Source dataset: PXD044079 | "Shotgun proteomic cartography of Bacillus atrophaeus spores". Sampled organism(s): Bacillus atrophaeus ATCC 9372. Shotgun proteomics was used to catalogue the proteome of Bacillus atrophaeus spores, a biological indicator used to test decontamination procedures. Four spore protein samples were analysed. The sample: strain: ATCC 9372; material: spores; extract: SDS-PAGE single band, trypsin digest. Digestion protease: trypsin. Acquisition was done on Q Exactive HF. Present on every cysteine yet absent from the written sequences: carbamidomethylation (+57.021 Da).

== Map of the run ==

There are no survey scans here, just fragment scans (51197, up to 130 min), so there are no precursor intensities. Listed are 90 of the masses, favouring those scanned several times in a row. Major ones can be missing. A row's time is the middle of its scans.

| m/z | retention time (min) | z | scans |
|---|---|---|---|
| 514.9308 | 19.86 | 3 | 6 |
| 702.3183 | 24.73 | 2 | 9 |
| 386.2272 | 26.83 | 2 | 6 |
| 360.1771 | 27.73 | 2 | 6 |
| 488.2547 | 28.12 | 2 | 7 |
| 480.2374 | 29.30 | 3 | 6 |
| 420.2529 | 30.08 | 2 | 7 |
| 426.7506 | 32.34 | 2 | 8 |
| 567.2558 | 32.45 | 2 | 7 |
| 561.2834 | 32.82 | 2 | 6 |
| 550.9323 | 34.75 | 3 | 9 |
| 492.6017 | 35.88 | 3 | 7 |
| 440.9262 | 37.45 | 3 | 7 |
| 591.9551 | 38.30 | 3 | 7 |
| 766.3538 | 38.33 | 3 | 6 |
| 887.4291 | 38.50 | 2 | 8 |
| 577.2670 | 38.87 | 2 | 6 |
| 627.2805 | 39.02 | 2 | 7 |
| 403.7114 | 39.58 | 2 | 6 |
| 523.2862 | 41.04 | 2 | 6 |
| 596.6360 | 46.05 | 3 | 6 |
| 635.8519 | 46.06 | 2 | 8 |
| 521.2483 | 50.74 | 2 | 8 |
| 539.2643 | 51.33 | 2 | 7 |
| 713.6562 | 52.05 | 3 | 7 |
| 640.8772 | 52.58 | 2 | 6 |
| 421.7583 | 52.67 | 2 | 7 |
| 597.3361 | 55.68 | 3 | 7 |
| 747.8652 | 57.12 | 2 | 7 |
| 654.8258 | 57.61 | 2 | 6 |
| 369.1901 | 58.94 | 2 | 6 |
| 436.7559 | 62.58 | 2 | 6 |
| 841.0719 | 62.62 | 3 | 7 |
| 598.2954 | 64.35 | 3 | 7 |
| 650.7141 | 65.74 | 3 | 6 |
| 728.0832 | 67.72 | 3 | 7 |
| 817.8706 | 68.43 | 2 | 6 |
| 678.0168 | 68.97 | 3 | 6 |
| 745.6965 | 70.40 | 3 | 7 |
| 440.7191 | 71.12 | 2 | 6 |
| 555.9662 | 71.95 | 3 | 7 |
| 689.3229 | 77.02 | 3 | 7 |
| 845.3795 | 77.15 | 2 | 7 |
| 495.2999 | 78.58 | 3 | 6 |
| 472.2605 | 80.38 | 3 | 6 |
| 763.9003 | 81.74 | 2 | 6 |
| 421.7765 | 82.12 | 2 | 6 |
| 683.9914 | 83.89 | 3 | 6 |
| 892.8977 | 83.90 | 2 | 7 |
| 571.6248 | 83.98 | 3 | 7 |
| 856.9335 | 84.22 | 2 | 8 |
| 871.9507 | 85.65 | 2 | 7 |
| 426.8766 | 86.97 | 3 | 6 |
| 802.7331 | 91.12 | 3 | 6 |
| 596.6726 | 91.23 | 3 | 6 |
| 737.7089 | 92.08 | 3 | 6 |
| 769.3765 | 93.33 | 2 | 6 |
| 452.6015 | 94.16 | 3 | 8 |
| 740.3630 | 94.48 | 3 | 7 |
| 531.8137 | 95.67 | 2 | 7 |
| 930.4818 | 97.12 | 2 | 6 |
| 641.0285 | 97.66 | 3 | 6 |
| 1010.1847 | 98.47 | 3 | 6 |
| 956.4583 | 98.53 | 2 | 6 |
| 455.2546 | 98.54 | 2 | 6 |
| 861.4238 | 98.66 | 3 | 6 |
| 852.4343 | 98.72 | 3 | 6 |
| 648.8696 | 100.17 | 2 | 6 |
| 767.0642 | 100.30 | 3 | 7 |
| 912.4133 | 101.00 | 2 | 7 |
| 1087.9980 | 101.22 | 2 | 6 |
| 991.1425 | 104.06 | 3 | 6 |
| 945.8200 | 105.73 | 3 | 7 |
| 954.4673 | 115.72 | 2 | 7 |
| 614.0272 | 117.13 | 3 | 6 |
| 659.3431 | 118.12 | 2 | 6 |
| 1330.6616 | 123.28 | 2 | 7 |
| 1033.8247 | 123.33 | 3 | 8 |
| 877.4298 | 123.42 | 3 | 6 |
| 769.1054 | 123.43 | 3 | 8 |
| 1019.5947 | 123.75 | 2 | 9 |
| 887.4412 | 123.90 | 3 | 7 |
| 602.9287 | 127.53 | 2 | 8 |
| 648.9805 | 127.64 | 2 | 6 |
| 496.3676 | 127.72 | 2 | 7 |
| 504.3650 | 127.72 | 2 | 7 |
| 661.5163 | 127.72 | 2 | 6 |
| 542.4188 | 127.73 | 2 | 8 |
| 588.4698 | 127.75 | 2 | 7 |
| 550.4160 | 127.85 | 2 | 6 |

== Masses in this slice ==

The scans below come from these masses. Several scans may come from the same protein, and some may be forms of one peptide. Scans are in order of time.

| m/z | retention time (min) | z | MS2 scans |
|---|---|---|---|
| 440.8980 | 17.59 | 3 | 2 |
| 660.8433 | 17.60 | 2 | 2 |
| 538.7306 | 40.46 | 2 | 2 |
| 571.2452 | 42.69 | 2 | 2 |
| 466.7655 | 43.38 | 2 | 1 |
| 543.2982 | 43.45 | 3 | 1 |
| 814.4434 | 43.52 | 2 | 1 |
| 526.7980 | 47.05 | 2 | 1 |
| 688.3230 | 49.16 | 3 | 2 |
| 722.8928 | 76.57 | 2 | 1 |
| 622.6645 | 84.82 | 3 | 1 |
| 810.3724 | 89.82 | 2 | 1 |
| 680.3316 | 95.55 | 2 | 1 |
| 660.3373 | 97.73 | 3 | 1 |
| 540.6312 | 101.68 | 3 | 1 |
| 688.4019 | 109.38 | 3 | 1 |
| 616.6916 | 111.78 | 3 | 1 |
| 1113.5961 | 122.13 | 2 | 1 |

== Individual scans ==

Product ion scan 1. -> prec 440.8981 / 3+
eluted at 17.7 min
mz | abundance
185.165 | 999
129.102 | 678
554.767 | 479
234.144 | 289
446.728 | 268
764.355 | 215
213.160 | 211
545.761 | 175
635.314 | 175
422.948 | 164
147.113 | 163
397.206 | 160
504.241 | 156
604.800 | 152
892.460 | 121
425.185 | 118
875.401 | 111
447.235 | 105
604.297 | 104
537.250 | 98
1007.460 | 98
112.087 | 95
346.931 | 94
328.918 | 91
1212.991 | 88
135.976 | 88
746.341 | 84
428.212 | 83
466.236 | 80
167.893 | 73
Top hit: LVTDKETHYSK
Posterior probability: 99%
What each peak is: y(1)-H2O+ 129.102, y(1)+ 147.113, a(2)+ 185.165, b(2)+ 213.160, y(2)+ 234.144, y(3)+ 397.206, y(7)++ 446.728, y(8)++ 504.241, y(9)-H2O++ 545.761, y(9)++ 554.767, y(10)++ 604.297, y(10)++ iso1 604.800, y(5)+ 635.314, y(6)-H2O+ 746.341, y(6)+ 764.355, y(7)+ 892.460

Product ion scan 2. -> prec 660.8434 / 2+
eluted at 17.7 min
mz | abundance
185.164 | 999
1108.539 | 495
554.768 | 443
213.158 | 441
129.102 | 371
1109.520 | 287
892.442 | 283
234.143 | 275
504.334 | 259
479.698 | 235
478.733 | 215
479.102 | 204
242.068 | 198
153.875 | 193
Same neutral mass as scan 1, in a different charge state and at about the same time. Recurring here: scan 1's b(2)+, y(2)+, y(7)+ and y(9)++.
Top hit: LVTDKETHYSK
Posterior probability: 90%
What each peak is: y(1)-H2O+ 129.102, a(2)+ 185.164, b(2)+ 213.158, y(2)+ 234.143, y(9)++ 554.768, y(7)+ 892.442, y(9)+ 1108.539

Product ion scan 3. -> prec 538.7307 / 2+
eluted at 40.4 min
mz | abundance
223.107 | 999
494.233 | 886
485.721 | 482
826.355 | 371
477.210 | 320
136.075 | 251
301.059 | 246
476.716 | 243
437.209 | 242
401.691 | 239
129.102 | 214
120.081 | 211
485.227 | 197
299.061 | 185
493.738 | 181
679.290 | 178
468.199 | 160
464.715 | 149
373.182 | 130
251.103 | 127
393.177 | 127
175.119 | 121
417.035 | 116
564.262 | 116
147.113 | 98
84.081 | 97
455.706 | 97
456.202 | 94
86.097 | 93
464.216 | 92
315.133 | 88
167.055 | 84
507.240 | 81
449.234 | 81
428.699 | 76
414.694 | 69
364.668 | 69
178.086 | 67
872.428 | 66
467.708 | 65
Top hit: SYFDDSQSK
Posterior probability: 99%
What each peak is: imm(K-NH3) 84.081, imm(F) 120.081, y(1)-H2O+ 129.102, imm(Y) 136.075, y(1)+ 147.113, a(2)+ 223.107, b(2)+ 251.103, y(4)+ 449.234, y(5)+ 564.262, y(6)+ 679.290, y(7)+ 826.355

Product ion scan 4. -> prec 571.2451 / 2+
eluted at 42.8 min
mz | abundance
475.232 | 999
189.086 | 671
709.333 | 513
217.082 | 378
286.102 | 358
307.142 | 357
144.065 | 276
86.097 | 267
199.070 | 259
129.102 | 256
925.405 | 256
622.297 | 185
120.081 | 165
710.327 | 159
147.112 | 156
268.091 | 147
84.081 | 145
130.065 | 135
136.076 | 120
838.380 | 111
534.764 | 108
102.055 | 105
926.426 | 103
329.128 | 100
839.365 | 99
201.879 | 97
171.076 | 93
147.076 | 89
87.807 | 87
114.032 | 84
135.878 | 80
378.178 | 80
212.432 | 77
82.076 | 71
Top hit: DTSESFPACK
Posterior probability: 99%
What each peak is: imm(K-NH3) 84.081, imm(E) 102.055, imm(F) 120.081, y(1)-H2O+ 129.102, y(1)+ 147.112, a(2)+ 189.086, b(2)-H2O+ 199.070, b(2)+ 217.082, b(3)-H2O+ 286.102, y(2)+ 307.142, internal-PAC 329.128, y(3)+ 378.178, y(4)+ 475.232, y(5)+ 622.297, y(6)+ 709.333, y(7)+ 838.380, y(8)+ 925.405

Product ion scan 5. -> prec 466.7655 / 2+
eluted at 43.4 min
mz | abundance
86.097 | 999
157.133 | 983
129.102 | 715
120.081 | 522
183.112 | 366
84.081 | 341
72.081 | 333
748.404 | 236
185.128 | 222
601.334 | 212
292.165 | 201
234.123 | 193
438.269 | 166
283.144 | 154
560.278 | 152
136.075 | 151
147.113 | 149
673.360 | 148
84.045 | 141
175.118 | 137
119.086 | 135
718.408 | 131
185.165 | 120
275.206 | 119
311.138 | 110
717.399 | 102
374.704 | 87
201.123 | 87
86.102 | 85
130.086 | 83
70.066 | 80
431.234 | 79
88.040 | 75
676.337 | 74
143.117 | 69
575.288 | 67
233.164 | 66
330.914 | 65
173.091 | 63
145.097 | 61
Top hit: ALFYYKK
Posterior probability: 99%
What each peak is: imm(K-NH3) 84.081, imm(L/I) 86.097, imm(F) 120.081, y(1)-H2O+ 129.102, y(1)-NH3+ 130.086, imm(Y) 136.075, y(1)+ 147.113, a(2)+ 157.133, b(2)+ 185.128, y(2)+ 275.206, internal-FY-CO 283.144, internal-YK 292.165, internal-FY 311.138, y(5)++ 374.704, y(3)+ 438.269, y(4)+ 601.334, y(5)+ 748.404

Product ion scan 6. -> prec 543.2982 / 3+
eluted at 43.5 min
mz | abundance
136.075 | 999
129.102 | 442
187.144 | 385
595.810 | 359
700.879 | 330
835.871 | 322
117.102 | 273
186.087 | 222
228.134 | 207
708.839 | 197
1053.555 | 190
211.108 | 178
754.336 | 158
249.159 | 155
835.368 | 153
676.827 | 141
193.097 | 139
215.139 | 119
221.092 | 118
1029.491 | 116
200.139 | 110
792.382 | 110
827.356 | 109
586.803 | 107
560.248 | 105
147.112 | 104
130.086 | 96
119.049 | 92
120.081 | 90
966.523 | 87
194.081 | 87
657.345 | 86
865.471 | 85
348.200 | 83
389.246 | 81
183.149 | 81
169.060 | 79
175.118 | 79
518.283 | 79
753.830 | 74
Top hit: VQPLHSTSLFENKK
Posterior probability: 99%
What each peak is: imm(F) 120.081, y(1)-H2O+ 129.102, y(1)-NH3+ 130.086, y(1)+ 147.112, a(2)+ 200.139, b(2)-NH3+ 211.108, b(2)+ 228.134, internal-PLH 348.200, y(3)+ 389.246, y(10)-H2O++ 586.803, y(10)++ 595.810, y(12)++ 700.879, y(7)+ 865.471, y(8)+ 966.523, y(9)+ 1053.555

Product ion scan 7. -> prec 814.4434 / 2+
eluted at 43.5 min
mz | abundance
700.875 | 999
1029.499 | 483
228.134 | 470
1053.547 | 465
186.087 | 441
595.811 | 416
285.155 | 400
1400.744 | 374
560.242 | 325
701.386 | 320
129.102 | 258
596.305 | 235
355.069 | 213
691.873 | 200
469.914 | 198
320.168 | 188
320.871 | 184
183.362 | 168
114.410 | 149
Same neutral mass as scan 6, at another charge and at about the same time. The peaks in common include scan 6's b(2)+, y(9)+, y(10)++ and y(12)++.
Top hit: VQPLHSTSLFENKK
Posterior probability: 60%
What each peak is: y(1)-H2O+ 129.102, b(2)+ 228.134, y(10)++ 595.811, y(12)-H2O++ 691.873, y(12)++ 700.875, y(9)+ 1053.547, y(12)+ 1400.744

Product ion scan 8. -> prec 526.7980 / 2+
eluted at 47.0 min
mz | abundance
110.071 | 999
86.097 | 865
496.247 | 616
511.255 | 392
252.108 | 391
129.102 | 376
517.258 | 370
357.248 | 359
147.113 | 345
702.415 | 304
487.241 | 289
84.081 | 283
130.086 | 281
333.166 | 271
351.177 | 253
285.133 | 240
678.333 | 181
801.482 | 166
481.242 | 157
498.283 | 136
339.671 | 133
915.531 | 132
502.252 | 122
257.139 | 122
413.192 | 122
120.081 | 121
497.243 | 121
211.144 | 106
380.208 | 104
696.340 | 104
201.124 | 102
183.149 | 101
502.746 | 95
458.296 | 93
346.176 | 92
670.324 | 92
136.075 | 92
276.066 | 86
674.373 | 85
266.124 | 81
Top hit: HNVPFTPIK
Posterior probability: 99%
What each peak is: imm(K-NH3) 84.081, imm(L/I) 86.097, imm(H) 110.071, imm(F) 120.081, y(1)-H2O+ 129.102, y(1)-NH3+ 130.086, y(1)+ 147.113, internal-PI-CO 183.149, internal-PI 211.144, b(2)+ 252.108, b(3)-H2O+ 333.166, b(6)-H2O++ 339.671, internal-PFT 346.176, b(3)+ 351.177, y(3)+ 357.248, y(4)+ 458.296, b(6)-H2O+ 678.333, b(6)+ 696.340, y(6)+ 702.415, y(7)+ 801.482, y(8)+ 915.531

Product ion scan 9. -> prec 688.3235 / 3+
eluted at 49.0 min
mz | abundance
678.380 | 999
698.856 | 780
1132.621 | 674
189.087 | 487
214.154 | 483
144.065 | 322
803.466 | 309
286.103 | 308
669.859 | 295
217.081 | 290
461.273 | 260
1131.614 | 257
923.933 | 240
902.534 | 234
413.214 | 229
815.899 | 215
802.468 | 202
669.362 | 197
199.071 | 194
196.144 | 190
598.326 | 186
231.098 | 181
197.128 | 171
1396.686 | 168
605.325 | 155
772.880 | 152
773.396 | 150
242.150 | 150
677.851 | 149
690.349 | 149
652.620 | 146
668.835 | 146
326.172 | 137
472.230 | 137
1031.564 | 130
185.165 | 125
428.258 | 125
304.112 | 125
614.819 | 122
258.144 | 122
Top hit: DTSESFPACKNDIHSLNK
Posterior probability: 90%
What each peak is: a(2)+ 189.087, b(2)-H2O+ 199.071, b(2)+ 217.081, b(3)-H2O+ 286.103, b(3)+ 304.112, y(4)+ 461.273, y(5)+ 598.326, y(10)++ 614.819, y(12)-NH3++ 690.349, y(12)++ 698.856, y(14)++ 815.899, y(16)++ 923.933, y(12)+ 1396.686

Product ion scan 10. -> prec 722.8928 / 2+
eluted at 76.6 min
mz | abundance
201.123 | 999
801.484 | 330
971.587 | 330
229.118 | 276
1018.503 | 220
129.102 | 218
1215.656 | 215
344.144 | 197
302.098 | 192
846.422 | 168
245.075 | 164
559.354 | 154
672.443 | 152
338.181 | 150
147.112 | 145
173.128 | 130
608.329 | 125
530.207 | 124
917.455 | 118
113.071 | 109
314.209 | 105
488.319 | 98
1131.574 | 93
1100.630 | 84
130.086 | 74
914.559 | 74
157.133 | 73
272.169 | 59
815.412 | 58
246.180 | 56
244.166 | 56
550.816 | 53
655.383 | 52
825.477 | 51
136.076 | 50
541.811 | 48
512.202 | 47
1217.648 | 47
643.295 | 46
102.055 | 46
Top hit: TVIITAGNGAFQPR
Posterior probability: 80%
What each peak is: a(2)+ 173.128, b(2)+ 201.123, y(2)+ 272.169, b(3)+ 314.209, y(8)+ 846.422, y(9)+ 917.455, y(10)+ 1018.503, y(11)+ 1131.574

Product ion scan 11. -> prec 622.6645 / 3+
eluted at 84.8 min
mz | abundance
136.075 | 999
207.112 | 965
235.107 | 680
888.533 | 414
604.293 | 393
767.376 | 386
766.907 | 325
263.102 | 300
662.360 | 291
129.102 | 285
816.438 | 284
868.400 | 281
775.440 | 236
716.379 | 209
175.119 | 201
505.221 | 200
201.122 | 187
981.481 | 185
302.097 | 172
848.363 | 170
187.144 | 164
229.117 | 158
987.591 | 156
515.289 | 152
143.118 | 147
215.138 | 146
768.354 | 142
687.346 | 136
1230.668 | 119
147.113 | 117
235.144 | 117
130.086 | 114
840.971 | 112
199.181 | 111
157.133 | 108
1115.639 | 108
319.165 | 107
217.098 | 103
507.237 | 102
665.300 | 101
Top hit: AYVTNSDQVLLFRPDK
Posterior probability: 99%
What each peak is: y(1)-H2O+ 129.102, y(1)-NH3+ 130.086, imm(Y) 136.075, y(1)+ 147.113, internal-VT 201.122, a(2)+ 207.112, b(2)-H2O+ 217.098, b(2)+ 235.107, y(4)+ 515.289, y(5)+ 662.360, y(12)++ 716.379, y(13)++ 766.907, y(6)+ 775.440, y(14)++ 816.438, y(7)+ 888.533, y(8)+ 987.591, y(9)+ 1115.639, y(10)+ 1230.668

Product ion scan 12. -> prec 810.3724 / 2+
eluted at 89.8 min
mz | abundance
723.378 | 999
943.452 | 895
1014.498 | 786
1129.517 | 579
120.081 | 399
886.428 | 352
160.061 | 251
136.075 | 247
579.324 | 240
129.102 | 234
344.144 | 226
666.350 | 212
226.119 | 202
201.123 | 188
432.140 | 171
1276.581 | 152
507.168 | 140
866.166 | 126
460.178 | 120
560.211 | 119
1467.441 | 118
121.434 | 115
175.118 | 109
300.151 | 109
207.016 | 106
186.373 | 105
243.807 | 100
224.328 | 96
Top hit: no confident match

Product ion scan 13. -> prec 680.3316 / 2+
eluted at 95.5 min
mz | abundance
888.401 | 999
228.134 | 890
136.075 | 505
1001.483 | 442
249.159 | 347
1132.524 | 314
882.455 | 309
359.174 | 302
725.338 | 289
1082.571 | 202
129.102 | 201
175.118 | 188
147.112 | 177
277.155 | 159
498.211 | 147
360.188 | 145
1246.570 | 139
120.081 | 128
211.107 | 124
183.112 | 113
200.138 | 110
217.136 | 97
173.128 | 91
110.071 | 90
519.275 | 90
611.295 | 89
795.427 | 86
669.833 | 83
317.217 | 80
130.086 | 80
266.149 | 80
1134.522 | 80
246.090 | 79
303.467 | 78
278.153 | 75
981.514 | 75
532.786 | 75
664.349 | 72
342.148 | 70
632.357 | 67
Top hit: INMIYNLYCR
Posterior probability: 99%
What each peak is: imm(Y) 136.075, y(1)+ 175.118, a(2)+ 200.138, b(2)-NH3+ 211.107, b(2)+ 228.134, internal-NM 246.090, b(3)-NH3+ 342.148, b(3)+ 359.174, y(3)+ 498.211, y(4)+ 611.295, y(5)+ 725.338, y(6)+ 888.401, y(7)+ 1001.483, y(8)+ 1132.524, y(9)+ 1246.570
Likely co-fragmented peptide: LYTVSYLSDGLK (2+), giving y(1)+ 147.112, b(2)+ 277.155, y(3)+ 317.217, y(5)+ 519.275, y(6)+ 632.357, y(7)+ 795.427, y(8)+ 882.455, y(10)+ 1082.571

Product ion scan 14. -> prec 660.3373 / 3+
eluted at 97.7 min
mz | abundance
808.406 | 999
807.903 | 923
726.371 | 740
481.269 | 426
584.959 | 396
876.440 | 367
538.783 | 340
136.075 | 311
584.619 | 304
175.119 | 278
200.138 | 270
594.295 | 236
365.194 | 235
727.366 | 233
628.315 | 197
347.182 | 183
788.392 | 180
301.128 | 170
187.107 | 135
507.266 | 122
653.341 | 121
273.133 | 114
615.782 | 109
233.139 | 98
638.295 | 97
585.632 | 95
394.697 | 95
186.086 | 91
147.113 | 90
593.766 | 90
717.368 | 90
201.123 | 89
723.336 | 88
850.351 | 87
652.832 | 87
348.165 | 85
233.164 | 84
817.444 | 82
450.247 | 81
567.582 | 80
Top hit: NLHYFIDDLNQFAGRR
Posterior probability: 90%
What each peak is: imm(Y) 136.075, y(1)+ 175.119, a(2)+ 200.138, internal-HY-CO 273.133, internal-HY 301.128, b(3)-H2O+ 347.182, b(3)-NH3+ 348.165, b(3)+ 365.194, y(8)++ 481.269, y(9)++ 538.783, y(11)++ 652.832, y(12)++ 726.371, y(13)++ 807.903, y(13)++ iso1 808.406, y(14)++ 876.440

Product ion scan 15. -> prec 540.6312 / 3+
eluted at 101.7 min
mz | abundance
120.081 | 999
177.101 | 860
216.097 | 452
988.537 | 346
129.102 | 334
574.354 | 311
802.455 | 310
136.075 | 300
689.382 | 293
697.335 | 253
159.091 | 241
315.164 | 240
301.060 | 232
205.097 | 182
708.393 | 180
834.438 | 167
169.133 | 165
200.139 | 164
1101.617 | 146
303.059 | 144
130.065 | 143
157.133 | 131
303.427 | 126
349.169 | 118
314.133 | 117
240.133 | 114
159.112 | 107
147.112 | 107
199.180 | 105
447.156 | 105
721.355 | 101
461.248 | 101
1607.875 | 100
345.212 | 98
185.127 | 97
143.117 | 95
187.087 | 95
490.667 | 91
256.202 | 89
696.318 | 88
Top hit: GFSQVLWLDGIEKK
Posterior probability: 99%
What each peak is: imm(F) 120.081, y(1)-H2O+ 129.102, y(1)+ 147.112, imm(W) 159.091, a(2)+ 177.101, b(2)-H2O+ 187.087, b(2)+ 205.097, internal-SQ 216.097, internal-SQV 315.164, y(5)+ 574.354, y(6)+ 689.382, y(12)++ 708.393, y(7)+ 802.455, y(8)+ 988.537, y(9)+ 1101.617

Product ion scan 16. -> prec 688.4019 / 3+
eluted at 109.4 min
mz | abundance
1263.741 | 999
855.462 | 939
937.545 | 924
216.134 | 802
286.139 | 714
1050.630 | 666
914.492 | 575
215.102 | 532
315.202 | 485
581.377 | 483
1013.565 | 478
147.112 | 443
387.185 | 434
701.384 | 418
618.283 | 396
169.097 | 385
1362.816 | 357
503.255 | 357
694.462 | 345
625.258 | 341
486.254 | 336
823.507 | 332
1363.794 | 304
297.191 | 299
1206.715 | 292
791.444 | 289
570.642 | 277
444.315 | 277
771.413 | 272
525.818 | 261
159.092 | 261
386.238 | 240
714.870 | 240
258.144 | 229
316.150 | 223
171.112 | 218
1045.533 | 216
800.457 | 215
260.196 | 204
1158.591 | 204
Top hit: SKVASEVVGGVLNELHLAIK
Posterior probability: 99%
What each peak is: y(1)+ 147.112, internal-VA 171.112, b(2)+ 216.134, internal-VAS 258.144, y(2)+ 260.196, b(3)-H2O+ 297.191, b(3)+ 315.202, internal-SEV 316.150, b(4)+ 386.238, internal-VASE 387.185, y(4)+ 444.315, y(9)++ 525.818, y(5)+ 581.377, y(6)+ 694.462, b(7)+ 701.384, b(8)+ 800.457, y(7)+ 823.507, b(10)+ 914.492, y(8)+ 937.545, b(11)+ 1013.565, y(9)+ 1050.630, y(11)+ 1206.715, y(12)+ 1263.741, y(13)+ 1362.816

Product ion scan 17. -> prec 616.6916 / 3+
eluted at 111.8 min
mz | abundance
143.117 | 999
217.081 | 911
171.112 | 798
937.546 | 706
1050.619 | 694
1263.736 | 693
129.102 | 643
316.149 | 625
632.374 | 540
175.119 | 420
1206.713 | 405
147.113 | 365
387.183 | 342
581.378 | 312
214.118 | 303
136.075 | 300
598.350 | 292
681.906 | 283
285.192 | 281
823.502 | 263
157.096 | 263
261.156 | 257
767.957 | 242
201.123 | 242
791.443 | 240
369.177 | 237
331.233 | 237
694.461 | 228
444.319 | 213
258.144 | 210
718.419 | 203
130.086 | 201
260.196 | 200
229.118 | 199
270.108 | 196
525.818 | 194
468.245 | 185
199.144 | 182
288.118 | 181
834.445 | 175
Against scan 16, the neutral mass is about 215.13 Da lighter. Shared peaks include scan 16's y(5)+, y(6)+, y(7)+, y(8)+, y(9)+, y(9)++, y(11)+ and y(12)+. Shifted by that mass: that scan's b(4)+ to 171.112 (b(2)+ here).
Top hit: VASEVVGGVLNELHLAIK
Posterior probability: 99%
What each peak is: y(1)-H2O+ 129.102, y(1)-NH3+ 130.086, a(2)+ 143.117, y(1)+ 147.113, internal-VG 157.096, b(2)+ 171.112, internal-VV 199.144, internal-EV-CO 201.123, internal-VGG 214.118, internal-SE 217.081, internal-EV 229.118, b(3)+ 258.144, y(2)+ 260.196, internal-ASE-H2O 270.108, internal-ASE 288.118, internal-SEV 316.149, y(3)+ 331.233, b(4)-H2O+ 369.177, b(4)+ 387.183, y(4)+ 444.319, b(5)-H2O+ 468.245, y(9)++ 525.818, y(5)+ 581.378, y(12)++ 632.374, y(13)++ 681.906, y(6)+ 694.461, y(7)+ 823.502, y(8)+ 937.546, y(9)+ 1050.619, y(11)+ 1206.713, y(12)+ 1263.736

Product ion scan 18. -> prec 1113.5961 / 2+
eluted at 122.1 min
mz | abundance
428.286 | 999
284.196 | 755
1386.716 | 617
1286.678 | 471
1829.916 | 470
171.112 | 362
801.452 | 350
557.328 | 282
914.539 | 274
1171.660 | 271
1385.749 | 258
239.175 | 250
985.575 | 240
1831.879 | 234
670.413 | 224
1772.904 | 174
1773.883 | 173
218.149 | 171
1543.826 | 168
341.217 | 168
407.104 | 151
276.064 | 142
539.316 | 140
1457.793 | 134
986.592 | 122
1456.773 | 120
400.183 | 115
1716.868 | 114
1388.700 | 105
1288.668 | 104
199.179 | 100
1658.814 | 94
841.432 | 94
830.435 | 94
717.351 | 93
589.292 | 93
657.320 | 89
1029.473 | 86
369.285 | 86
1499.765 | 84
Top hit: VAILGGGDSAVDWALMLEPIAK
Posterior probability: 99%
What each peak is: b(2)+ 171.112, y(2)+ 218.149, b(3)+ 284.196, internal-ILGG 341.217, y(4)+ 428.286, y(5)-H2O+ 539.316, y(5)+ 557.328, y(6)+ 670.413, y(7)+ 801.452, b(10)+ 841.432, y(8)+ 914.539, y(9)+ 985.575, y(10)+ 1171.660, y(11)+ 1286.678, y(12)+ 1385.749, y(13)+ 1456.773, y(14)+ 1543.826, y(17)+ 1772.904, y(18)+ 1829.916

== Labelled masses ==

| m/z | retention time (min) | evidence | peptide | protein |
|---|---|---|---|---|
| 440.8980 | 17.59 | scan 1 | LVTDKETHYSK | Ferredoxin--NADP reductase (A0ABM5M0M2) |
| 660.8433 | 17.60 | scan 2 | LVTDKETHYSK | Ferredoxin--NADP reductase (A0ABM5M0M2) |
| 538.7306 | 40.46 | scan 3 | SYFDDSQSK | RapK (A0ABM5LTI6) |
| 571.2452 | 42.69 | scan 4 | DTSESFPACK | RapK (A0ABM5LTI6) |
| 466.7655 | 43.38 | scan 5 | ALFYYKK | RapK (A0ABM5LTI6) |
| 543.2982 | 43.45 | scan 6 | VQPLHSTSLFENKK | Ferredoxin--NADP reductase (A0ABM5M0M2) |
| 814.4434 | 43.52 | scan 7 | VQPLHSTSLFENKK (uncertain) | Ferredoxin--NADP reductase (A0ABM5M0M2), if the peptide is right |
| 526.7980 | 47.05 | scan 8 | HNVPFTPIK | Aminohydrolase (A0ABM5LV14) |
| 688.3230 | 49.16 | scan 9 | DTSESFPACKNDIHSLNK | RapK (A0ABM5LTI6) |
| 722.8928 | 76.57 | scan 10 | TVIITAGNGAFQPR (uncertain) | Ferredoxin--NADP reductase (A0ABM5M0M2), if the peptide is right |
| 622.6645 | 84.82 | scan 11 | AYVTNSDQVLLFRPDK | Branched-chain-amino-acid aminotransferase (A0ABM5M2D0) |
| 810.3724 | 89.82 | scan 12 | unknown | - |
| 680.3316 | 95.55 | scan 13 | INMIYNLYCR | RapK (A0ABM5LTI6) |
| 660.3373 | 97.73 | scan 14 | NLHYFIDDLNQFAGRR | Ferredoxin--NADP reductase (A0ABM5M0M2) |
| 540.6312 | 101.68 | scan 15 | GFSQVLWLDGIEKK | Branched-chain-amino-acid aminotransferase (A0ABM5M2D0) |
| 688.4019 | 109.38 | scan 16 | SKVASEVVGGVLNELHLAIK | RapK (A0ABM5LTI6) |
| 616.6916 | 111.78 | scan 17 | VASEVVGGVLNELHLAIK | RapK (A0ABM5LTI6) |
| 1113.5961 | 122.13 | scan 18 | VAILGGGDSAVDWALMLEPIAK | Ferredoxin--NADP reductase (A0ABM5M0M2) |

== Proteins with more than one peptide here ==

- Scans 1, 2, 6, 14 and 18: 4 peptides of Ferredoxin--NADP reductase (BATR1942_13885, A0ABM5M0M2). These scans cover residues 103-113, 141-178 and 320-333 of its 333 residues. Scans 7 and 10 may belong here too.
- Scans 3, 4, 5, 9, 13, 16 and 17: 7 peptides of RapK (BATR1942_00975, A0ABM5LTI6). These scans cover residues 2-21, 75-83, 273-279 and 296-323 of its 371 residues.
- Scans 11 and 15: 2 peptides of Branched-chain-amino-acid aminotransferase (BATR1942_17230, A0ABM5M2D0). These scans cover residues 76-91 and 216-229 of its 363 residues.